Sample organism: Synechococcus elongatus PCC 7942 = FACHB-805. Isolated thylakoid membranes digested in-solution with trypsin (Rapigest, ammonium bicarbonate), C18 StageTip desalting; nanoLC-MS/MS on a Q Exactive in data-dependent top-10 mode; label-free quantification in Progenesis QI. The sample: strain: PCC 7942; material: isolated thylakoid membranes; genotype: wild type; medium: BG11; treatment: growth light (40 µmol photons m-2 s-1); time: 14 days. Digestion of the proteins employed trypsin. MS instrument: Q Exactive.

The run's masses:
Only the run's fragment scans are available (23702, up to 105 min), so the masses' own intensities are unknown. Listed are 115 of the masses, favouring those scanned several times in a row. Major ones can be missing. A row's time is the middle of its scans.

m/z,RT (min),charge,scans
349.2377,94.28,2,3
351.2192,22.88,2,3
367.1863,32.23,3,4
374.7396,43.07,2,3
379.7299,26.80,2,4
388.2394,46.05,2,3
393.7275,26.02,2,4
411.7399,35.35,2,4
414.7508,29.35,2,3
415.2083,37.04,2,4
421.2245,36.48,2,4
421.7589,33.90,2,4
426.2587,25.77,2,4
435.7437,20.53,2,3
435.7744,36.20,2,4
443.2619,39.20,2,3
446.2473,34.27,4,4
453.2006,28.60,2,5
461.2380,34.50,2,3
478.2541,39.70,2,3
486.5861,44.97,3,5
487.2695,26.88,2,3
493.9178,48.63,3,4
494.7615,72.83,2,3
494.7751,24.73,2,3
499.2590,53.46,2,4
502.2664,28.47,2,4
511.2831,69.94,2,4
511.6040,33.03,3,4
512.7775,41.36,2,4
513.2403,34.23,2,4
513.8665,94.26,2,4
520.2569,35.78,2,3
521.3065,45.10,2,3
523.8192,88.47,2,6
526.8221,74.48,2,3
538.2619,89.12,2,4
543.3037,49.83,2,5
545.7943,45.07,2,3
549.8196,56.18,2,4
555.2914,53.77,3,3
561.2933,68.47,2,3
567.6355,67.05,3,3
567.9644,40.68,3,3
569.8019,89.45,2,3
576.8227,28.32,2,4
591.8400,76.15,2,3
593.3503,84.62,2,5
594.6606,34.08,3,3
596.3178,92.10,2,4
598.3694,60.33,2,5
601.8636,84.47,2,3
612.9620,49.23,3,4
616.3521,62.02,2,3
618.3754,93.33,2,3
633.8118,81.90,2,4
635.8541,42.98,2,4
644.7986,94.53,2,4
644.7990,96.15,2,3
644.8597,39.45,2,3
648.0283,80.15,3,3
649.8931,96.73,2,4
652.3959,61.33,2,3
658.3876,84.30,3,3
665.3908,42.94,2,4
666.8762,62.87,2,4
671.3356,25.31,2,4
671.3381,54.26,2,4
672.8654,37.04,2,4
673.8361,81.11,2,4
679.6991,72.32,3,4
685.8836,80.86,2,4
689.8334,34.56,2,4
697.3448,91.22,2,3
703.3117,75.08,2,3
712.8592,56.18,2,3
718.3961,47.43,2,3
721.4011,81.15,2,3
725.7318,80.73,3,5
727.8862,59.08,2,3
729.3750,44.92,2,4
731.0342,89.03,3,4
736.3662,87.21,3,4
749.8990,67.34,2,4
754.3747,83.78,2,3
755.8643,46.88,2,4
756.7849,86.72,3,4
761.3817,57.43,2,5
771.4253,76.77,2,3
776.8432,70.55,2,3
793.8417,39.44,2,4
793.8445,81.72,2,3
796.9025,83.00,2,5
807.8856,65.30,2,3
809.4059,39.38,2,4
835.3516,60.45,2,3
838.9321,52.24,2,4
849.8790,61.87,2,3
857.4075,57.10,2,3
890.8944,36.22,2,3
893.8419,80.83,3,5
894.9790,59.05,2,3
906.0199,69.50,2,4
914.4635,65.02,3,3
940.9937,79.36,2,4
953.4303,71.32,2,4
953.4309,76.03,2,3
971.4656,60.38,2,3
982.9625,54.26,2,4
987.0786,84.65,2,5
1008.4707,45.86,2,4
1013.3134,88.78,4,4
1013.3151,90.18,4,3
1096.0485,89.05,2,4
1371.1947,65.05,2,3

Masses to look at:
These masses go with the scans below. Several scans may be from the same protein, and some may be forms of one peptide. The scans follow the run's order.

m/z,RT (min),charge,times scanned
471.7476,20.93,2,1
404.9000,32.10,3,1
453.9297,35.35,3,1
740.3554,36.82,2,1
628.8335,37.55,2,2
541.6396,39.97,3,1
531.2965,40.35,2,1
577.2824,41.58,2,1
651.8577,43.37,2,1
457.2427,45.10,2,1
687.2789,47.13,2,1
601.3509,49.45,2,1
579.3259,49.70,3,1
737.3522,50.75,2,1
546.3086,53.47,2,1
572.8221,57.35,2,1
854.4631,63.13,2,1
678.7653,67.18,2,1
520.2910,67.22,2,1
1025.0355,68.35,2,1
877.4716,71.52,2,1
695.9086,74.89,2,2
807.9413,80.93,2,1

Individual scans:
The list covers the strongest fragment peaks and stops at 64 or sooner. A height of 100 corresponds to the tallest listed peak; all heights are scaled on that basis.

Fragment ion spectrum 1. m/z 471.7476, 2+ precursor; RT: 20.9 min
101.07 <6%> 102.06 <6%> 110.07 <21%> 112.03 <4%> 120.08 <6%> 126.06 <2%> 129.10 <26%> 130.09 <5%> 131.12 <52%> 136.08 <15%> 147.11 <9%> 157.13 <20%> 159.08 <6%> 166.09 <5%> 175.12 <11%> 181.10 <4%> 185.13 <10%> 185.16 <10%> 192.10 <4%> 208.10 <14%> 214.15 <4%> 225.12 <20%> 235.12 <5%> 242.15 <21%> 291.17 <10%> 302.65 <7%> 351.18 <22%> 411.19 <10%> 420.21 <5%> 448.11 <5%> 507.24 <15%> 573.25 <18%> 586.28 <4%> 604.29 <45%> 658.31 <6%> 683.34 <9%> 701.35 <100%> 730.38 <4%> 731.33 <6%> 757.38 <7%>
Top hit: IQPPSEGSK
Certainty: 0.99
Protein: Isocitrate dehydrogenase [NADP] (Synpcc7942_1719, Q31MH0)
Matched peaks: 147.11 = y1, 291.17 = y3, 420.21 = y4, 507.24 = y5, 604.29 = y6, 302.65 = y6(2+), 701.35 = y7, 351.18 = y7(2+), 242.15 = b2, 129.10 = y1-H2O, 130.09 = y1-NH3, 586.28 = y6-H2O, 683.34 = y7-H2O, 225.12 = b2-NH3, 214.15 = a2, 411.19 = internal PPSE, 101.07 = imm(Q), 102.06 = imm(E)

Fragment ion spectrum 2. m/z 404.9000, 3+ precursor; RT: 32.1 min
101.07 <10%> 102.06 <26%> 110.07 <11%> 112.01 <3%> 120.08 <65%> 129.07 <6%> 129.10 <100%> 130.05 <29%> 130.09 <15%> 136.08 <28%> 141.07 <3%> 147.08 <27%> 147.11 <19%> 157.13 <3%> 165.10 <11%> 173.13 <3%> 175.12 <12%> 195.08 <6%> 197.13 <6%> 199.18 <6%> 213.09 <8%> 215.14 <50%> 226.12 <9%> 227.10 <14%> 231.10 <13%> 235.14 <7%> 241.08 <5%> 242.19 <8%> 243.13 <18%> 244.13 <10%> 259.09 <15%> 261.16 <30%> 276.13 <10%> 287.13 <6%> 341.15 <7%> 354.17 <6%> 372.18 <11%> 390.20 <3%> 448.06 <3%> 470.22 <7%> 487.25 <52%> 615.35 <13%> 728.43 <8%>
Top hit: LEELLKPENK
Certainty: 0.99
Protein: Beta-Ig-H3/fasciclin (Synpcc7942_1606, Q31MT3)
Matched peaks: 147.11 = y1, 261.16 = y2, 390.20 = y3, 487.25 = y4, 244.13 = y4(2+), 615.35 = y5, 728.43 = y6, 243.13 = b2, 372.18 = b3, 129.10 = y1-H2O, 130.09 = y1-NH3, 470.22 = y4-NH3, 354.17 = b3-H2O, 215.14 = a2, 341.15 = internal PEN, 102.06 = imm(E)

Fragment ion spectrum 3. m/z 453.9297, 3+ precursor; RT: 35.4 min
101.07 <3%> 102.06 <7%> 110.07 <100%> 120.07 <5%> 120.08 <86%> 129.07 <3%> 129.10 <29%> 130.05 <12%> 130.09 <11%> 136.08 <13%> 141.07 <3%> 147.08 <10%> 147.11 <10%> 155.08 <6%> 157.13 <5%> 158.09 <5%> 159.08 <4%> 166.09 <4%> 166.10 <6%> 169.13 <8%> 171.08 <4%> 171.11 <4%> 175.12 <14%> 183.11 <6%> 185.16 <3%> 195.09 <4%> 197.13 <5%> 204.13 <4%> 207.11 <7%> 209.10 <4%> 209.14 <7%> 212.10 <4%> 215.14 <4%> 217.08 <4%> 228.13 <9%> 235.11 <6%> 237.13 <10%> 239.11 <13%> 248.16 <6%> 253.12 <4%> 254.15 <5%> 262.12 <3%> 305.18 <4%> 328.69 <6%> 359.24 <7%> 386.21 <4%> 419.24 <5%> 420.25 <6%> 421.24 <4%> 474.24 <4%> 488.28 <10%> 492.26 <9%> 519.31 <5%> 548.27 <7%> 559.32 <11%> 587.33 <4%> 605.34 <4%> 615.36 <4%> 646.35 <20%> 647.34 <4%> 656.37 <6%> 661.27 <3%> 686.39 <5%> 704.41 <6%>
Top hit: HTGPVLVHVATTK
Certainty: 0.99
Protein: 1-deoxy-D-xylulose-5-phosphate synthase (dxs, Q8GAA0)
Matched peaks: 147.11 = y1, 248.16 = y2, 420.25 = y4, 519.31 = y5, 656.37 = y6, 328.69 = y6(2+), 239.11 = b2, 492.26 = b5, 605.34 = b6, 704.41 = b7, 421.24 = b8(2+), 129.10 = y1-H2O, 130.09 = y1-NH3, 474.24 = b5-H2O, 587.33 = b6-H2O, 686.39 = b7-H2O, 254.15 = internal GPV, 110.07 = imm(H)

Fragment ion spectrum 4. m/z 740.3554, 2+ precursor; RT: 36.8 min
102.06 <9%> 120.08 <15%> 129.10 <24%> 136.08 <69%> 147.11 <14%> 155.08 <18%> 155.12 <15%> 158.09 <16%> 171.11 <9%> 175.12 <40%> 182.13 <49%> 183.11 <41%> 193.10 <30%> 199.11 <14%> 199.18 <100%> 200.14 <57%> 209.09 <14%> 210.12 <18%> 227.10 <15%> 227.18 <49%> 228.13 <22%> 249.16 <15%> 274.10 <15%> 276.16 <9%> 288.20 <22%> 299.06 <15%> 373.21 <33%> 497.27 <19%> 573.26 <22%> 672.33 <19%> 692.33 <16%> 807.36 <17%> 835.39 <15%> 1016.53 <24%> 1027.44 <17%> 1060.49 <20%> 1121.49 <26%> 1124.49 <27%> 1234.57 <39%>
Top hit: LIEPGYDAM[+15.9949]TPEK
Certainty: 0.99
Protein: Isocitrate dehydrogenase [NADP] (Synpcc7942_1719, Q31MH0)
Matched peaks: 147.11 = y1, 276.16 = y2, 373.21 = y3, 692.33 = y6, 807.36 = y7, 1027.44 = y9, 1124.49 = y10, 227.18 = b2, 129.10 = y1-H2O, 1060.49 = y10-CH4SO, 199.18 = a2, 102.06 = imm(E), 136.08 = imm(Y)

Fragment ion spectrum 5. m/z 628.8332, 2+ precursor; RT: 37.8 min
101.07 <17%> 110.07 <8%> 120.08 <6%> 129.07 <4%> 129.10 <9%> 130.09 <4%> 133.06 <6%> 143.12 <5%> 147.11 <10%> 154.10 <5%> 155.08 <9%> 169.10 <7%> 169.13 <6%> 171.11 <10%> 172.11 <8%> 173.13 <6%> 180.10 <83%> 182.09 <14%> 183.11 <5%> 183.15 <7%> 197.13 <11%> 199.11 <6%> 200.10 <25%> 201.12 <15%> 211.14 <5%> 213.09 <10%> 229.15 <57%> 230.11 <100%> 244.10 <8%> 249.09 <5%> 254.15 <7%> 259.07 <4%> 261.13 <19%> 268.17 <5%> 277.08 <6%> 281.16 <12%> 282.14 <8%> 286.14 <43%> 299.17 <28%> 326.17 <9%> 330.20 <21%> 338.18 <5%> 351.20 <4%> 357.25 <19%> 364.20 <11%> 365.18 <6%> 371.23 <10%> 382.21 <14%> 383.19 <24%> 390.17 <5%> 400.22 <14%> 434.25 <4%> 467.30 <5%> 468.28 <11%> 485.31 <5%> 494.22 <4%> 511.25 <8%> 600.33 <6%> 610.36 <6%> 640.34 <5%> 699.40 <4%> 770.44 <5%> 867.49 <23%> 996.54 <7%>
Top hit: LM[+15.9949]EPAVDQPLK
Certainty: 0.90
Protein: Isocitrate dehydrogenase [NADP] (Synpcc7942_1719, Q31MH0)
Matched peaks: 147.11 = y1, 357.25 = y3, 485.31 = y4, 600.33 = y5, 699.40 = y6, 770.44 = y7, 867.49 = y8, 434.25 = y8(2+), 996.54 = y9, 261.13 = b2, 390.17 = b3, 129.10 = y1-H2O, 130.09 = y1-NH3, 467.30 = y4-H2O, 468.28 = y4-NH3, 197.13 = b2-CH4SO, 326.17 = b3-CH4SO, 101.07 = imm(Q)

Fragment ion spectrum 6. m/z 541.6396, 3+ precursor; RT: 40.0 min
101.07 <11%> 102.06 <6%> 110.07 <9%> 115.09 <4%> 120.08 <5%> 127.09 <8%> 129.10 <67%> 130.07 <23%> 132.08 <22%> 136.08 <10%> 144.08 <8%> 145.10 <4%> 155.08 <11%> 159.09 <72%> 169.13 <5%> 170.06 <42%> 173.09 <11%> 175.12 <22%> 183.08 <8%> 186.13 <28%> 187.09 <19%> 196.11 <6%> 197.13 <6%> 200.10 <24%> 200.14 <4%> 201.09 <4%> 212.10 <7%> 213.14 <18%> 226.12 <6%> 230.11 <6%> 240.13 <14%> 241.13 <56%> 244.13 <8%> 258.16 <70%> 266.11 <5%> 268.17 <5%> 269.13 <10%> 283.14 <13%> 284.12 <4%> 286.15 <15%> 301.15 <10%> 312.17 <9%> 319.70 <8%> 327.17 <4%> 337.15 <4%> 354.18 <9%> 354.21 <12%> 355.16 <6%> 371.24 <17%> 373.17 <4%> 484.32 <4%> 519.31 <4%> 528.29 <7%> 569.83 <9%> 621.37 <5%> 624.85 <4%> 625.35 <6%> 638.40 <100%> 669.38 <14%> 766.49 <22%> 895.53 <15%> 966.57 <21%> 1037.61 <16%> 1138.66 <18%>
Top hit: WVAQTAAEKPGLPVR
Certainty: 0.99
Protein: DUF4281 domain-containing protein (Synpcc7942_0144, Q31RZ3)
Matched peaks: 175.12 = y1, 371.24 = y3, 484.32 = y4, 638.40 = y6, 319.70 = y6(2+), 766.49 = y7, 895.53 = y8, 966.57 = y9, 1037.61 = y10, 519.31 = y10(2+), 1138.66 = y11, 569.83 = y11(2+), 669.38 = y13(2+), 286.15 = b2, 354.21 = y3-NH3, 621.37 = y6-NH3, 624.85 = y12-H2O(2+), 625.35 = y12-NH3(2+), 258.16 = a2, 127.09 = internal PG-CO, 145.10 = internal TA-CO, 155.08 = internal PG, 169.13 = internal PV-CO, 173.09 = internal TA, 183.08 = internal AE-H2O, 197.13 = internal PV, 200.10 = internal AQ, 201.09 = internal AE, 212.10 = internal QT-H2O, 226.12 = internal TAA-H2O, 230.11 = internal QT, 244.13 = internal TAA, 268.17 = internal PGL, 283.14 = internal AQT-H2O, 301.15 = internal AQT, 373.17 = internal TAAE, 101.07 = imm(Q), 102.06 = imm(E), 159.09 = imm(W)

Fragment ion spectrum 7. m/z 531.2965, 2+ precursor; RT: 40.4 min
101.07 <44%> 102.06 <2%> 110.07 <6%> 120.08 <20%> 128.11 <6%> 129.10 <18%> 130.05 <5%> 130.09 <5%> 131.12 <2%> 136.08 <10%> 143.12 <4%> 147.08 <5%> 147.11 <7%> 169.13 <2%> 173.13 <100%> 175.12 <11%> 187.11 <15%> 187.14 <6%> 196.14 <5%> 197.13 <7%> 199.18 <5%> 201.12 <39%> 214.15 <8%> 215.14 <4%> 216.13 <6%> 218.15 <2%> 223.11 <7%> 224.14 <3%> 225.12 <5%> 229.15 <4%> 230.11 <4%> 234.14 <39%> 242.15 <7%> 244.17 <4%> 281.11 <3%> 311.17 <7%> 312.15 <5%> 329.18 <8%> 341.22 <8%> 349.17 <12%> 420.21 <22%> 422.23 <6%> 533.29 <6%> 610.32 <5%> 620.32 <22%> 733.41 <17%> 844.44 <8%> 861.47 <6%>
Top hit: SLQLSIADSK
Certainty: 0.99
Protein: Beta-Ig-H3/fasciclin (Synpcc7942_1606, Q31MT3)
Matched peaks: 147.11 = y1, 234.14 = y2, 349.17 = y3, 420.21 = y4, 533.29 = y5, 620.32 = y6, 733.41 = y7, 861.47 = y8, 201.12 = b2, 329.18 = b3, 129.10 = y1-H2O, 130.09 = y1-NH3, 216.13 = y2-H2O, 844.44 = y8-NH3, 422.23 = y8-H2O(2+), 311.17 = b3-H2O, 312.15 = b3-NH3, 173.13 = a2, 214.15 = internal LQ-CO, 242.15 = internal LQ, 101.07 = imm(Q)

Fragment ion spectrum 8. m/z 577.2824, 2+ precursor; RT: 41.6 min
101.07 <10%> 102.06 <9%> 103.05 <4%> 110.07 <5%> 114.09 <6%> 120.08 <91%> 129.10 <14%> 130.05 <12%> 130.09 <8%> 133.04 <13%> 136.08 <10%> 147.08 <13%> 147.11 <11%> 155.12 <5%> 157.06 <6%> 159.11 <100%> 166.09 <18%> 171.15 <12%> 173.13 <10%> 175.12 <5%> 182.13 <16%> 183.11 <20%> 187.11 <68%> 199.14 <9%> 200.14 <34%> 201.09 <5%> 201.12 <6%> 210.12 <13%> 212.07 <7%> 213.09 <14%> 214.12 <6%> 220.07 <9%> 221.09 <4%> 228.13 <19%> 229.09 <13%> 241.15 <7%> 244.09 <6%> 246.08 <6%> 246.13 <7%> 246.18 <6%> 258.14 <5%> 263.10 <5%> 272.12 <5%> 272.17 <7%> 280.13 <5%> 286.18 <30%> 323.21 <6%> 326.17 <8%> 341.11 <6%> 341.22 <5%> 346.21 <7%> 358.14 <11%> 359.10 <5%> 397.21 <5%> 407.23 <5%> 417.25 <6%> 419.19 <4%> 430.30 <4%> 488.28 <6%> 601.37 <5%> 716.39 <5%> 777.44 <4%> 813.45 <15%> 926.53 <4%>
Top hit: C[+57.0215]SEFAEAIVK
Certainty: 0.75
Close rivals: other, 0.25
Protein: Isocitrate dehydrogenase [NADP] (Synpcc7942_1719, Q31MH0), if the peptide is right
Matched peaks: 147.11 = y1, 246.18 = y2, 430.30 = y4, 777.44 = y7, 129.10 = y1-H2O, 130.09 = y1-NH3, 359.10 = b3-H2O, 133.04 = a1, 220.07 = a2, 102.06 = imm(E), 120.08 = imm(F)

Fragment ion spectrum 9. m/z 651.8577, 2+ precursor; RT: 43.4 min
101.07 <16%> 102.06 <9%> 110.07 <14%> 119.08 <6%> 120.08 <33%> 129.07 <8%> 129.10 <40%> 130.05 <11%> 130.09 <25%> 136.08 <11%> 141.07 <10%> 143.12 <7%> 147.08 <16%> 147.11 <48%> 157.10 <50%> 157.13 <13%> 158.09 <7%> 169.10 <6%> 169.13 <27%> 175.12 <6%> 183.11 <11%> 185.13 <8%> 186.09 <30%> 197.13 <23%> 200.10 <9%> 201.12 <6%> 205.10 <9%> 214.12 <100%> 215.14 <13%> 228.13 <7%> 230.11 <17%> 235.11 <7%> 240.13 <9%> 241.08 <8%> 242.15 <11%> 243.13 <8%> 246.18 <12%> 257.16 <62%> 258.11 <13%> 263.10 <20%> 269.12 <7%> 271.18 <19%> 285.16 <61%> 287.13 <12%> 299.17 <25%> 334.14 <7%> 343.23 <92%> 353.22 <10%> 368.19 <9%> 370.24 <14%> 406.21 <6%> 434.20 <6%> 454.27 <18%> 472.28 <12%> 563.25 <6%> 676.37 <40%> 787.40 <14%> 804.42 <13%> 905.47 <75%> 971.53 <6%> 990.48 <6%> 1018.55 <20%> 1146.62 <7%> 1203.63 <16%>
Top hit: VGGAITQGFEPVK
Certainty: 0.99
Protein: 1-deoxy-D-xylulose-5-phosphate synthase (dxs, Q8GAA0)
Matched peaks: 147.11 = y1, 246.18 = y2, 343.23 = y3, 472.28 = y4, 676.37 = y6, 804.42 = y7, 905.47 = y8, 1018.55 = y9, 1146.62 = y11, 1203.63 = y12, 157.10 = b2, 214.12 = b3, 285.16 = b4, 130.09 = y1-NH3, 454.27 = y4-H2O, 787.40 = y7-NH3, 129.10 = a2, 257.16 = a4, 129.07 = internal GA, 157.13 = internal AI-CO, 158.09 = internal QG-CO, 169.13 = internal PV-CO, 185.13 = internal AI, 186.09 = internal QG, 197.13 = internal PV, 205.10 = internal GF, 215.14 = internal IT, 230.11 = internal TQ, 242.15 = internal GAI, 269.12 = internal TQG-H2O, 287.13 = internal TQG, 299.17 = internal GGAI, 334.14 = internal GFE, 434.20 = internal TQGF, 101.07 = imm(Q), 102.06 = imm(E), 120.08 = imm(F)

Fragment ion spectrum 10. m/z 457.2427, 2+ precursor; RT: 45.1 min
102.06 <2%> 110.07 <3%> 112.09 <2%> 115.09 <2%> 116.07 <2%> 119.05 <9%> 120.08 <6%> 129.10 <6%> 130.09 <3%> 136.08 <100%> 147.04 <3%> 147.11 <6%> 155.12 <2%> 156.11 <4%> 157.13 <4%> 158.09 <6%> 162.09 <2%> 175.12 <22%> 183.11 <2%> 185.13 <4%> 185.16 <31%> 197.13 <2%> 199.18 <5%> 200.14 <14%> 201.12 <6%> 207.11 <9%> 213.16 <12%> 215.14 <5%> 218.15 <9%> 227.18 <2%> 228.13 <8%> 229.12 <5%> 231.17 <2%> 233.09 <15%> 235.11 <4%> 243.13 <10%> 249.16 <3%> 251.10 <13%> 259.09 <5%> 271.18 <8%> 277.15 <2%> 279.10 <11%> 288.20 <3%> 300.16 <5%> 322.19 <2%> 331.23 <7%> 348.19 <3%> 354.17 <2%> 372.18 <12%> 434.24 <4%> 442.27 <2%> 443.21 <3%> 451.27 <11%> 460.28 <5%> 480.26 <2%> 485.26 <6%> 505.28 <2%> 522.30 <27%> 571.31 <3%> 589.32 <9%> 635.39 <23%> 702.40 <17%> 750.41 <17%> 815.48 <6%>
Top hit: YDIAYLR
Certainty: 0.99
Protein: 1-deoxy-D-xylulose-5-phosphate synthase (dxs, Q8GAA0)
Matched peaks: 175.12 = y1, 288.20 = y2, 451.27 = y3, 522.30 = y4, 635.39 = y5, 750.41 = y6, 279.10 = b2, 158.09 = y1-NH3, 271.18 = y2-NH3, 434.24 = y3-NH3, 505.28 = y4-NH3, 251.10 = a2, 157.13 = internal IA-CO, 185.13 = internal IA, 201.12 = internal DI-CO, 207.11 = internal AY-CO, 229.12 = internal DI, 235.11 = internal AY, 249.16 = internal YL-CO, 277.15 = internal YL, 300.16 = internal DIA, 348.19 = internal IAY, 112.09 = imm(R-NH3), 136.08 = imm(Y)

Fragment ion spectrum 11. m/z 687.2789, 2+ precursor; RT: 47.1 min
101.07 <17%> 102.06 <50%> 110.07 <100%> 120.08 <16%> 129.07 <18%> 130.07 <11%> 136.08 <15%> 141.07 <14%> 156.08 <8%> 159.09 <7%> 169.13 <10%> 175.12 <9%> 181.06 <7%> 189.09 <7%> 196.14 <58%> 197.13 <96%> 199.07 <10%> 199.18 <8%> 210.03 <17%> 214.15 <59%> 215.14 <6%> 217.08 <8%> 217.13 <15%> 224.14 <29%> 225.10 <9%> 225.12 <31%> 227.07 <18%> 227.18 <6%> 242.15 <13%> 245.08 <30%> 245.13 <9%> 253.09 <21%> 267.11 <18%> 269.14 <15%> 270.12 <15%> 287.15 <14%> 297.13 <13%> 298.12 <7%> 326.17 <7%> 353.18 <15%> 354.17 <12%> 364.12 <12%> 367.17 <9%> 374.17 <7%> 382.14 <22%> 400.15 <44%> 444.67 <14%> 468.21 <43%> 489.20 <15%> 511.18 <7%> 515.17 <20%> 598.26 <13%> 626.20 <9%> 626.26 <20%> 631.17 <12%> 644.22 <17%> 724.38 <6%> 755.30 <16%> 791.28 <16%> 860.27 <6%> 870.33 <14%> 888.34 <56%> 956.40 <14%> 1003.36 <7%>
Top hit: QLEDPFEDHED
Certainty: 0.99
Protein: Protein PsbN (psbN, Q31RR3)
Matched peaks: 400.15 = y3, 515.17 = y4, 644.22 = y5, 791.28 = y6, 888.34 = y7, 444.67 = y7(2+), 1003.36 = y8, 242.15 = b2, 245.08 = y2-H2O, 382.14 = y3-H2O, 626.20 = y5-H2O, 870.33 = y7-H2O, 224.14 = b2-H2O, 225.12 = b2-NH3, 353.18 = b3-H2O, 354.17 = b3-NH3, 468.21 = b4-H2O, 956.40 = b8-H2O, 101.07 = a1, 214.15 = a2, 217.13 = internal PF-CO, 225.10 = internal DH-CO, 245.13 = internal PF, 253.09 = internal DH, 267.11 = internal HE, 374.17 = internal PFE, 489.20 = internal EDPF, 511.18 = internal EDHE, 626.26 = internal PFEDH, 755.30 = internal PFEDHE, 102.06 = imm(E), 110.07 = imm(H), 120.08 = imm(F)

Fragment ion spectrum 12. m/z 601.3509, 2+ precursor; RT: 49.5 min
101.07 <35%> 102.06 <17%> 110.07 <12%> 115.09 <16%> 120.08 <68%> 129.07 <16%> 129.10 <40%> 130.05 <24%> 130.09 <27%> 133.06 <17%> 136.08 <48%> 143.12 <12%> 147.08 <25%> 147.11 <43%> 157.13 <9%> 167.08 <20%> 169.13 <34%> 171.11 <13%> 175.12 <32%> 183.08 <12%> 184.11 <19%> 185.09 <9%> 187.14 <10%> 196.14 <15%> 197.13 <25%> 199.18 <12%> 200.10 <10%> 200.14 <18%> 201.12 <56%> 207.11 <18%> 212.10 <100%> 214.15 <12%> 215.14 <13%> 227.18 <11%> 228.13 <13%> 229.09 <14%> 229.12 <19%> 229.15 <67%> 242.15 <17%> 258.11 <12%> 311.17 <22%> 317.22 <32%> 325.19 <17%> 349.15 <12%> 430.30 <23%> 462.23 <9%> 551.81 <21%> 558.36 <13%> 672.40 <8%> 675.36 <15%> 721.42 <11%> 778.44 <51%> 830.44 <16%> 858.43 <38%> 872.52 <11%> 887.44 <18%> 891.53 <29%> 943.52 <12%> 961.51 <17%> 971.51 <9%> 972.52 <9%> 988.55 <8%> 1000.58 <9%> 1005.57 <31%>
Top hit: VPNLGYQIGIK
Certainty: 0.99
Protein: Geranylgeranyl reductase (Synpcc7942_0508, Q31QX9)
Matched peaks: 147.11 = y1, 317.22 = y3, 430.30 = y4, 558.36 = y5, 721.42 = y6, 778.44 = y7, 891.53 = y8, 1005.57 = y9, 551.81 = y10(2+), 197.13 = b2, 311.17 = b3, 129.10 = y1-H2O, 130.09 = y1-NH3, 988.55 = y9-NH3, 169.13 = a2, 325.19 = internal PNL, 349.15 = internal GYQ, 462.23 = internal LGYQ, 101.07 = imm(Q), 136.08 = imm(Y)

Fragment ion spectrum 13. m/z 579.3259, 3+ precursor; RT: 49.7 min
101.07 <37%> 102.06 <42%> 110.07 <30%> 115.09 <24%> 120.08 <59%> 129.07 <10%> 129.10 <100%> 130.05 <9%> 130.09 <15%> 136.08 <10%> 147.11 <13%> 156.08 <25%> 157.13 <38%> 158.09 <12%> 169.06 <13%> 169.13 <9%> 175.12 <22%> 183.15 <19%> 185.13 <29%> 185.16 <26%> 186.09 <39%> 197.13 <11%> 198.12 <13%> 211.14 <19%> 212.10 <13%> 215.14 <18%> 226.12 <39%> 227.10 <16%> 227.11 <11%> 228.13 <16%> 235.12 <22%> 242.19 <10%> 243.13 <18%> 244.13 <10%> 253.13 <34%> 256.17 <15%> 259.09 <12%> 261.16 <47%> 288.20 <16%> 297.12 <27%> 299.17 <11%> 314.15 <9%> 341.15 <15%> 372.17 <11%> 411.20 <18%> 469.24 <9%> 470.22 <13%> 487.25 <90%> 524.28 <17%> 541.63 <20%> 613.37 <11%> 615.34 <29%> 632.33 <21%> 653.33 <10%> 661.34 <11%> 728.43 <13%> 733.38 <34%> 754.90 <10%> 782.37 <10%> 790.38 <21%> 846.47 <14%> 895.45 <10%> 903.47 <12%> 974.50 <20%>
Against scan 2, the neutral mass is about 523.28 Da heavier. The peaks in common include scan 2's y1, y2, y4, y4(2+), y5 and y6. Moved by the same mass: that scan's b3 to 895.45 (b8 here).
Top hit: LPQGQLEELLKPENK
Certainty: 0.99
Protein: Beta-Ig-H3/fasciclin (Synpcc7942_1606, Q31MT3)
Matched peaks: 147.11 = y1, 261.16 = y2, 487.25 = y4, 244.13 = y4(2+), 615.34 = y5, 728.43 = y6, 541.63 = y14(3+), 211.14 = b2, 524.28 = b5, 895.45 = b8, 129.10 = y1-H2O, 130.09 = y1-NH3, 469.24 = y4-H2O, 470.22 = y4-NH3, 299.17 = y5-H2O(2+), 754.90 = y13-NH3(2+), 183.15 = a2, 314.15 = internal QGQ, 341.15 = internal PEN, 372.17 = internal LEE, 411.20 = internal PQGQ, 653.33 = internal PQGQLE, 101.07 = imm(Q), 102.06 = imm(E)

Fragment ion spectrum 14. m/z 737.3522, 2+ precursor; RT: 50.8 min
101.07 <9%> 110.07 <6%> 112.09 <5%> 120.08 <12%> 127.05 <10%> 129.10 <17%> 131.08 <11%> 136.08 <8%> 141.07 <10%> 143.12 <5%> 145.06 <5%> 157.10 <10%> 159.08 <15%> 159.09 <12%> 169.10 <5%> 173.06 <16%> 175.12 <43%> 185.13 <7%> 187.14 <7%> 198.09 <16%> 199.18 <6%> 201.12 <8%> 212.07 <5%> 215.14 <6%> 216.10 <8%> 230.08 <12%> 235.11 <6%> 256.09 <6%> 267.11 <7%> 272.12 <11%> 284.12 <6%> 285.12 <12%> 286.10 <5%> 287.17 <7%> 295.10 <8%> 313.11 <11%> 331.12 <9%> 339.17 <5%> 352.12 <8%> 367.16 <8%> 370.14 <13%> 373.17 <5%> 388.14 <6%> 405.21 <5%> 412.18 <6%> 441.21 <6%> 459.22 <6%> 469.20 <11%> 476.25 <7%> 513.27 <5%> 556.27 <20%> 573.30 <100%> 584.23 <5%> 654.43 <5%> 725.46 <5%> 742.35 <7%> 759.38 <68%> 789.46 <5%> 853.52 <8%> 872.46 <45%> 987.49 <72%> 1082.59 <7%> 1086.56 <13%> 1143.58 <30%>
Top hit: GDGTGVDIWPATER
Certainty: 0.99
Protein: Isocitrate dehydrogenase [NADP] (Synpcc7942_1719, Q31MH0)
Matched peaks: 175.12 = y1, 405.21 = y3, 476.25 = y4, 573.30 = y5, 759.38 = y6, 872.46 = y7, 987.49 = y8, 1086.56 = y9, 1143.58 = y10, 173.06 = b2, 230.08 = b3, 331.12 = b4, 388.14 = b5, 459.22 = y4-NH3, 556.27 = y5-NH3, 742.35 = y6-NH3, 212.07 = b3-H2O, 313.11 = b4-H2O, 370.14 = b5-H2O, 469.20 = b6-H2O, 584.23 = b7-H2O, 145.06 = a2, 129.10 = internal GV-CO, 131.08 = internal GT-CO, 141.07 = internal GT-H2O, 157.10 = internal GV, 159.08 = internal GT, 169.10 = internal PA, 198.09 = internal GTG-H2O, 216.10 = internal GTG, 272.12 = internal GVD, 373.17 = internal TGVD, 112.09 = imm(R-NH3), 159.09 = imm(W)

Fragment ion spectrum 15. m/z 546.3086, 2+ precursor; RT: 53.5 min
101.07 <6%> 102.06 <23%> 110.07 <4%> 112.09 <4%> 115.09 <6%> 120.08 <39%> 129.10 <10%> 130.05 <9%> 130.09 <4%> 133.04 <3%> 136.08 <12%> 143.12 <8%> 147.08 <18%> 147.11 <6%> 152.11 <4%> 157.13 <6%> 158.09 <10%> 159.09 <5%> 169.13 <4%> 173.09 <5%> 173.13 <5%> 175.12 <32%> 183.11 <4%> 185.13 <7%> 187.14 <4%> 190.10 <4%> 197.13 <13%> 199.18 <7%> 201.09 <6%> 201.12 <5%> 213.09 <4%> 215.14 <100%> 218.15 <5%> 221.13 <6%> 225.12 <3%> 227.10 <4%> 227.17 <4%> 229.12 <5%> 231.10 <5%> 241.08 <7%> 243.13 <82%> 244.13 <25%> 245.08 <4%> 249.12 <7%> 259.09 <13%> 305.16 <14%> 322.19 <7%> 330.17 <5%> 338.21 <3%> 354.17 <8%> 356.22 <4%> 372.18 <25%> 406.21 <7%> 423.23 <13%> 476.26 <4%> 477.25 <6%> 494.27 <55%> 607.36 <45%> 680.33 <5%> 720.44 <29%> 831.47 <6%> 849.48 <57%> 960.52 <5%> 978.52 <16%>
Top hit: LEELIATFR
Certainty: 0.99
Protein: 1-deoxy-D-xylulose-5-phosphate synthase (dxs, Q8GAA0)
Matched peaks: 175.12 = y1, 322.19 = y2, 423.23 = y3, 494.27 = y4, 607.36 = y5, 720.44 = y6, 849.48 = y7, 978.52 = y8, 243.13 = b2, 372.18 = b3, 158.09 = y1-NH3, 305.16 = y2-NH3, 406.21 = y3-NH3, 476.26 = y4-H2O, 477.25 = y4-NH3, 831.47 = y7-H2O, 960.52 = y8-H2O, 225.12 = b2-H2O, 354.17 = b3-H2O, 215.14 = a2, 157.13 = internal IA-CO, 173.09 = internal AT, 185.13 = internal IA, 199.18 = internal LI-CO, 221.13 = internal TF-CO, 227.17 = internal LI, 231.10 = internal EE-CO, 241.08 = internal EE-H2O, 249.12 = internal TF, 259.09 = internal EE, 338.21 = internal ELI-H2O, 356.22 = internal ELI, 102.06 = imm(E), 112.09 = imm(R-NH3), 120.08 = imm(F)

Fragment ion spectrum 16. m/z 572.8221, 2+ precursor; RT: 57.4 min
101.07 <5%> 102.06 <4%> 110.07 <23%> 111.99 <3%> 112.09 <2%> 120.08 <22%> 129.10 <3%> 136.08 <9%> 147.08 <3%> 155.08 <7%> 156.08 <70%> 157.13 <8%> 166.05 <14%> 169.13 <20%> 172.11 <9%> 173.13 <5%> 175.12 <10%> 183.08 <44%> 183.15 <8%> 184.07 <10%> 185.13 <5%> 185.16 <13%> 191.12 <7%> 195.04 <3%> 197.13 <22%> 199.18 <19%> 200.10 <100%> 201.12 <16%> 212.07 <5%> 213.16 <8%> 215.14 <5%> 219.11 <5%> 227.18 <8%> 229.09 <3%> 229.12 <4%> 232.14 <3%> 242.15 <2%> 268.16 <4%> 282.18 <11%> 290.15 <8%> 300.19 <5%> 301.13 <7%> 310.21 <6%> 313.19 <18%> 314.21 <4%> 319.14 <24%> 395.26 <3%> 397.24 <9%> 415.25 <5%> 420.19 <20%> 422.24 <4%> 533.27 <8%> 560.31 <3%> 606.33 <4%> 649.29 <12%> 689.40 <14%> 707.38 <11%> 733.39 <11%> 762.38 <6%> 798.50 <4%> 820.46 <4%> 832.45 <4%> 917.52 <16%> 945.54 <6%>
Top hit: AQLVSLLTYH
Certainty: 0.99
Protein: Beta-Ig-H3/fasciclin (Synpcc7942_1606, Q31MT3)
Matched peaks: 156.08 = y1, 319.14 = y2, 420.19 = y3, 533.27 = y4, 733.39 = y6, 832.45 = y7, 945.54 = y8, 200.10 = b2, 313.19 = b3, 301.13 = y2-H2O, 183.08 = b2-NH3, 172.11 = a2, 173.13 = internal SL-CO, 185.16 = internal LV-CO, 197.13 = internal LT-H2O, 199.18 = internal LL-CO, 201.12 = internal SL, 213.16 = internal LV, 215.14 = internal LT, 227.18 = internal LL, 242.15 = internal QL, 282.18 = internal LVS-H2O, 300.19 = internal LVS, 314.21 = internal SLL, 415.25 = internal SLLT, 101.07 = imm(Q), 110.07 = imm(H), 136.08 = imm(Y)

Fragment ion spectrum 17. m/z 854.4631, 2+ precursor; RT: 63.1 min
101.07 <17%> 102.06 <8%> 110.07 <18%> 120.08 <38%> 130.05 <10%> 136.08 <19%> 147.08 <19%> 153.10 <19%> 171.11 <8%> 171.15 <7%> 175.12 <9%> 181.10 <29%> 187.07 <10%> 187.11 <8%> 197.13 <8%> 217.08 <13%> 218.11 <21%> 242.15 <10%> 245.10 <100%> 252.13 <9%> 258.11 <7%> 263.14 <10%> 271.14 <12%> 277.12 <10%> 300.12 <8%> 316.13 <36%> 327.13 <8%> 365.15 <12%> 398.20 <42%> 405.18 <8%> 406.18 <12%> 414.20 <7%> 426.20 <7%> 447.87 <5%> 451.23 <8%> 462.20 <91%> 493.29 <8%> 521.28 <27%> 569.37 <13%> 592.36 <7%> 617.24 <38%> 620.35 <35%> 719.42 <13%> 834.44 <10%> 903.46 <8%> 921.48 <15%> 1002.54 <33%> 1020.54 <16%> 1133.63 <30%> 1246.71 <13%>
Top hit: NGVIHVVDSVIIPM[+15.9949]AQ
Certainty: 0.99
Protein: Beta-Ig-H3/fasciclin (Synpcc7942_1606, Q31MT3)
Matched peaks: 147.08 = y1, 218.11 = y2, 365.15 = y3, 462.20 = y4, 271.14 = b3, 521.28 = b5, 620.35 = b6, 719.42 = b7, 834.44 = b8, 921.48 = b9, 1020.54 = b10, 1133.63 = b11, 1246.71 = b12, 130.05 = y1-NH3, 398.20 = y4-CH4SO, 903.46 = b9-H2O, 1002.54 = b10-H2O, 493.29 = a5, 592.36 = a6, 187.11 = internal SV, 245.10 = internal PM[+15.9949], 316.13 = internal PM[+15.9949]A, 451.23 = internal HVVD, 101.07 = imm(Q), 110.07 = imm(H)

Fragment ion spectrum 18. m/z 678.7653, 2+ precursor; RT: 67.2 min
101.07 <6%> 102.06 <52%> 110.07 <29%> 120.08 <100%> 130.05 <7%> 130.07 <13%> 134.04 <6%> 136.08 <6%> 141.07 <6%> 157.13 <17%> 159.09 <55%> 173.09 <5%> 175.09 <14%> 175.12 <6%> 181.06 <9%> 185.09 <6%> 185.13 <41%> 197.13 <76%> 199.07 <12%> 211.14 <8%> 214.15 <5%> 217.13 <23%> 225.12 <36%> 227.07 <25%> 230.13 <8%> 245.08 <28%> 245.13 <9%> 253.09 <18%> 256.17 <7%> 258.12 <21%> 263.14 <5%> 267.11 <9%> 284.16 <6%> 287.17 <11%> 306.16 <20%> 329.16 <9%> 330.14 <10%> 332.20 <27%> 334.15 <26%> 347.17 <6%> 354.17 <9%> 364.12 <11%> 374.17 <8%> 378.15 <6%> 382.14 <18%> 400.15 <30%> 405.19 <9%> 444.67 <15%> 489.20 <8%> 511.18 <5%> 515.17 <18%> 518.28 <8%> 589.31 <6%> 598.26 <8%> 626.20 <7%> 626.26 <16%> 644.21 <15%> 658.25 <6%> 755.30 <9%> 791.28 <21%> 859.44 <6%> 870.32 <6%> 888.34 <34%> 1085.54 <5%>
Compared with scan 11, this peptide measures about 17.03 Da lighter. Recurring here: that scan's y3, y4, y5, y6, y7 and y7(2+). Shifted by that mass: that scan's b2 to 225.12.
Top hit: [-17.0265]-QLEDPFEDHED
Certainty: 0.99
Protein: Protein PsbN (psbN, Q31RR3)
Matched peaks: 134.04 = y1, 400.15 = y3, 515.17 = y4, 644.21 = y5, 791.28 = y6, 888.34 = y7, 444.67 = y7(2+), 225.12 = b2, 354.17 = b3, 245.08 = y2-H2O, 382.14 = y3-H2O, 626.20 = y5-H2O, 870.32 = y7-H2O, 197.13 = a2, 217.13 = internal PF-CO, 245.13 = internal PF, 253.09 = internal DH, 267.11 = internal HE, 374.17 = internal PFE, 489.20 = internal EDPF, 511.18 = internal EDHE, 626.26 = internal PFEDH, 755.30 = internal PFEDHE, 101.07 = imm(Q), 102.06 = imm(E), 110.07 = imm(H), 120.08 = imm(F)

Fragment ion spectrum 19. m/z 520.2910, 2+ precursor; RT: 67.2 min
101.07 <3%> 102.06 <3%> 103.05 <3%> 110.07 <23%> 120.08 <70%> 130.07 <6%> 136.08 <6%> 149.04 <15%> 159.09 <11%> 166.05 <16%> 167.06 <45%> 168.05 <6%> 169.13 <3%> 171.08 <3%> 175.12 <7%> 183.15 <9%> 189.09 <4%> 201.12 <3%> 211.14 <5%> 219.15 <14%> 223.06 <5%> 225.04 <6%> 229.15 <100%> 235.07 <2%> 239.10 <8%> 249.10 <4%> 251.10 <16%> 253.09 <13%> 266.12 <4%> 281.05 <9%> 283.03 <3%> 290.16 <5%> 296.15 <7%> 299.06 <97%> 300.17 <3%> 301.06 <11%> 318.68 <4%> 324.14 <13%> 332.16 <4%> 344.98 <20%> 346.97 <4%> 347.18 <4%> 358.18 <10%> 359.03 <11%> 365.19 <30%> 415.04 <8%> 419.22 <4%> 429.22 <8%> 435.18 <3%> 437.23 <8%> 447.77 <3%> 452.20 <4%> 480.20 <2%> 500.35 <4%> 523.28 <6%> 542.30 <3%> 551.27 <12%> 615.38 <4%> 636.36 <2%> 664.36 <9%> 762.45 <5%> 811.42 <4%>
Top hit: VQHWLFPI
Certainty: 0.90
Protein: TPR repeat (Synpcc7942_0910, Q31PS9)
Matched peaks: 229.15 = y2, 365.19 = b3, 551.27 = b4, 664.36 = b5, 811.42 = b6, 211.14 = y2-H2O, 347.18 = b3-H2O, 523.28 = a4, 636.36 = a5, 437.23 = internal HWL, 452.20 = internal QHW, 101.07 = imm(Q), 110.07 = imm(H), 120.08 = imm(F), 159.09 = imm(W)

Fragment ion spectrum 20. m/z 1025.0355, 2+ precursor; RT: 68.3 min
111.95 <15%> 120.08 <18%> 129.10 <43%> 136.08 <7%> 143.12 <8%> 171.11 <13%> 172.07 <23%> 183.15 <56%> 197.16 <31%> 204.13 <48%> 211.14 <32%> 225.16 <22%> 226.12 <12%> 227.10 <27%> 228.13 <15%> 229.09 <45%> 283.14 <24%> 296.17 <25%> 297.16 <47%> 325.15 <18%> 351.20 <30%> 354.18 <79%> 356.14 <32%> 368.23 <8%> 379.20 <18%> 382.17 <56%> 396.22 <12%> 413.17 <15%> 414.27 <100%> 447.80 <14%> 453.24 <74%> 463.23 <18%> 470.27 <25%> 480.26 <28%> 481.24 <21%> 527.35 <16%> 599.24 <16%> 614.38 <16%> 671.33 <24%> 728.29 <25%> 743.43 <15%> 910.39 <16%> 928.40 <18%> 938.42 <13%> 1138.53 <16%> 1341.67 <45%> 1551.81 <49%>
Top hit: GNGIGVPLPEEGWESLPIGK
Certainty: 0.90
Protein: 1-deoxy-D-xylulose-5-phosphate synthase (dxs, Q8GAA0)
Matched peaks: 204.13 = y2, 414.27 = y4, 527.35 = y5, 614.38 = y6, 743.43 = y7, 1341.67 = y12, 671.33 = y12(2+), 1551.81 = y14, 172.07 = b2, 229.09 = b3, 129.10 = y1-H2O, 325.15 = b4-NH3, 382.17 = b5-NH3, 480.26 = b6-H2O, 481.24 = b6-NH3, 228.13 = internal GIG, 356.14 = internal PEE, 413.17 = internal PEEG, 599.24 = internal PEEGW, 728.29 = internal PEEGWE

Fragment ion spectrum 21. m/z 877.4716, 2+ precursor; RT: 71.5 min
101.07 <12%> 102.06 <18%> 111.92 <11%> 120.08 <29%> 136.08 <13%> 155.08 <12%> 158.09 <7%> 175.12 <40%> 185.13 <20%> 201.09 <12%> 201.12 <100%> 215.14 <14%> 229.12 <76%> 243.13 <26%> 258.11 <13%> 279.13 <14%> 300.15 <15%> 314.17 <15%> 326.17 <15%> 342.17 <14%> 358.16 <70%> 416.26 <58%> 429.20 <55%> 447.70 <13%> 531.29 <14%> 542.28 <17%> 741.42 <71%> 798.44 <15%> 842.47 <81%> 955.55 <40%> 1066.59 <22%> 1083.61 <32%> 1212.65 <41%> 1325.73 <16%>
Top hit: DLEALEQITPLDLQR
Certainty: 0.99
Protein: Zinc protease protein (Synpcc7942_0376, Q31RB1)
Matched peaks: 175.12 = y1, 416.26 = y3, 531.29 = y4, 741.42 = y6, 842.47 = y7, 955.55 = y8, 1083.61 = y9, 1212.65 = y10, 229.12 = b2, 358.16 = b3, 429.20 = b4, 542.28 = b5, 158.09 = y1-NH3, 1066.59 = y9-NH3, 201.12 = a2, 185.13 = internal AL, 201.09 = internal EA, 215.14 = internal IT, 243.13 = internal LE, 258.11 = internal EQ, 314.17 = internal LEA, 326.17 = internal PLD, 101.07 = imm(Q), 102.06 = imm(E)

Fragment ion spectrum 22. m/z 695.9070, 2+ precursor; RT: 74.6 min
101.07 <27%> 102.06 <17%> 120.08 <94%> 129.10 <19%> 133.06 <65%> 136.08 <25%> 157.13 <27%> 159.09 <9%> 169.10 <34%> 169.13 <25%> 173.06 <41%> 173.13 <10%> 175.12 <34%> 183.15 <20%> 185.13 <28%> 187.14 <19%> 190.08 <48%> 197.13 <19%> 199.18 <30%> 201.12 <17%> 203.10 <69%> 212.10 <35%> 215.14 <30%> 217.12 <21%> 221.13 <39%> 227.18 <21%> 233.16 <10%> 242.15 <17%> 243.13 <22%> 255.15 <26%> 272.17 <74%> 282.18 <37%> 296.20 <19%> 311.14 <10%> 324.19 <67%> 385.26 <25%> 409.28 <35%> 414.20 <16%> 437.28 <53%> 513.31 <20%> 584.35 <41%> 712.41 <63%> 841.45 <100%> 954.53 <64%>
Top hit: [-17.0265]-QVLLLEQAQLPR
Certainty: 0.99
Protein: Geranylgeranyl reductase (Synpcc7942_0508, Q31QX9)
Matched peaks: 175.12 = y1, 272.17 = y2, 385.26 = y3, 513.31 = y4, 584.35 = y5, 712.41 = y6, 841.45 = y7, 954.53 = y8, 324.19 = b3, 437.28 = b4, 255.15 = y2-NH3, 296.20 = a3, 409.28 = a4, 101.07 = imm(Q), 102.06 = imm(E)

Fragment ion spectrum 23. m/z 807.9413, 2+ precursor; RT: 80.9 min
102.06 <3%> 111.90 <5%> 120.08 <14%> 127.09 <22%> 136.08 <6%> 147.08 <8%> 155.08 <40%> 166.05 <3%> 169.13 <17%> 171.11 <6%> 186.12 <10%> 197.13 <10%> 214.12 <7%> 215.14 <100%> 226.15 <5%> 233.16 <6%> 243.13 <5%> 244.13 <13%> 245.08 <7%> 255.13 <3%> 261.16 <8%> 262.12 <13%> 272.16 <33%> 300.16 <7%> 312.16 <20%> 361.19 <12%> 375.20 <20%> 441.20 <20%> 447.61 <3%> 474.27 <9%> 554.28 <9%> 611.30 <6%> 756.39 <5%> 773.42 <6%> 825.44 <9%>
Top hit: none found

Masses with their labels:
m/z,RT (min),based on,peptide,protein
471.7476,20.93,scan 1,IQPPSEGSK,Isocitrate dehydrogenase [NADP] (Q31MH0)
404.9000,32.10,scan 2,LEELLKPENK,Beta-Ig-H3/fasciclin (Q31MT3)
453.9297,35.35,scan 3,HTGPVLVHVATTK,dxs
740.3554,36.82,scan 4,LIEPGYDAM[+15.9949]TPEK,Isocitrate dehydrogenase [NADP] (Q31MH0)
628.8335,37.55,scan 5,LM[+15.9949]EPAVDQPLK,Isocitrate dehydrogenase [NADP] (Q31MH0)
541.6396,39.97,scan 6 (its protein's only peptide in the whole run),WVAQTAAEKPGLPVR,DUF4281 domain-containing protein (Q31RZ3) (rests on one peptide)
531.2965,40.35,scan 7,SLQLSIADSK,Beta-Ig-H3/fasciclin (Q31MT3)
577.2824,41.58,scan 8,C[+57.0215]SEFAEAIVK (uncertain),"Isocitrate dehydrogenase [NADP] (Q31MH0), if the peptide is right"
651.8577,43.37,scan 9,VGGAITQGFEPVK,dxs
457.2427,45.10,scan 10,YDIAYLR,dxs
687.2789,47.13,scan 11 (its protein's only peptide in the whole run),QLEDPFEDHED,psbN (rests on one peptide)
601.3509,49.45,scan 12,VPNLGYQIGIK,Geranylgeranyl reductase (Q31QX9)
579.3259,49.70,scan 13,LPQGQLEELLKPENK,Beta-Ig-H3/fasciclin (Q31MT3)
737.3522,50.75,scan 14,GDGTGVDIWPATER,Isocitrate dehydrogenase [NADP] (Q31MH0)
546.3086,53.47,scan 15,LEELIATFR,dxs
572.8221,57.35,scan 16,AQLVSLLTYH,Beta-Ig-H3/fasciclin (Q31MT3)
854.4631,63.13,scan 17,NGVIHVVDSVIIPM[+15.9949]AQ,Beta-Ig-H3/fasciclin (Q31MT3)
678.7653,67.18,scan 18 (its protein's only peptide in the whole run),[-17.0265]-QLEDPFEDHED,psbN (rests on one peptide)
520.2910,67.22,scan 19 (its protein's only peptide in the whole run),VQHWLFPI,TPR repeat (Q31PS9) (rests on one peptide)
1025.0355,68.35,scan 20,GNGIGVPLPEEGWESLPIGK,dxs
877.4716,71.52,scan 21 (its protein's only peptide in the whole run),DLEALEQITPLDLQR,Zinc protease protein (Q31RB1) (rests on one peptide)
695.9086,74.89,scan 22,[-17.0265]-QVLLLEQAQLPR,Geranylgeranyl reductase (Q31QX9)
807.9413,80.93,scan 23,unlabelled,-

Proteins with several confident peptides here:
- Scans 1, 4, 5 and 14: 4 peptides of Isocitrate dehydrogenase [NADP] (Synpcc7942_1719, Q31MH0). These scans cover residues 5-13, 34-47, 290-302 and 451-461 of its 475 residues. Scan 8 may belong here too.
- Scans 2, 7, 13, 16 and 17: 5 peptides of Beta-Ig-H3/fasciclin (Synpcc7942_1606, Q31MT3). These scans cover residues 98-122, 145-154 and 171-186 of its 186 residues.
- Scans 3, 9, 10, 15 and 20: 5 peptides of 1-deoxy-D-xylulose-5-phosphate synthase (dxs, Q8GAA0). These scans cover residues 215-227, 258-266, 271-283, 435-441 and 478-497 of its 636 residues.
- Scans 12 and 22: 2 peptides of Geranylgeranyl reductase (Synpcc7942_0508, Q31QX9). These scans cover residues 26-37 and 328-338 of its 376 residues.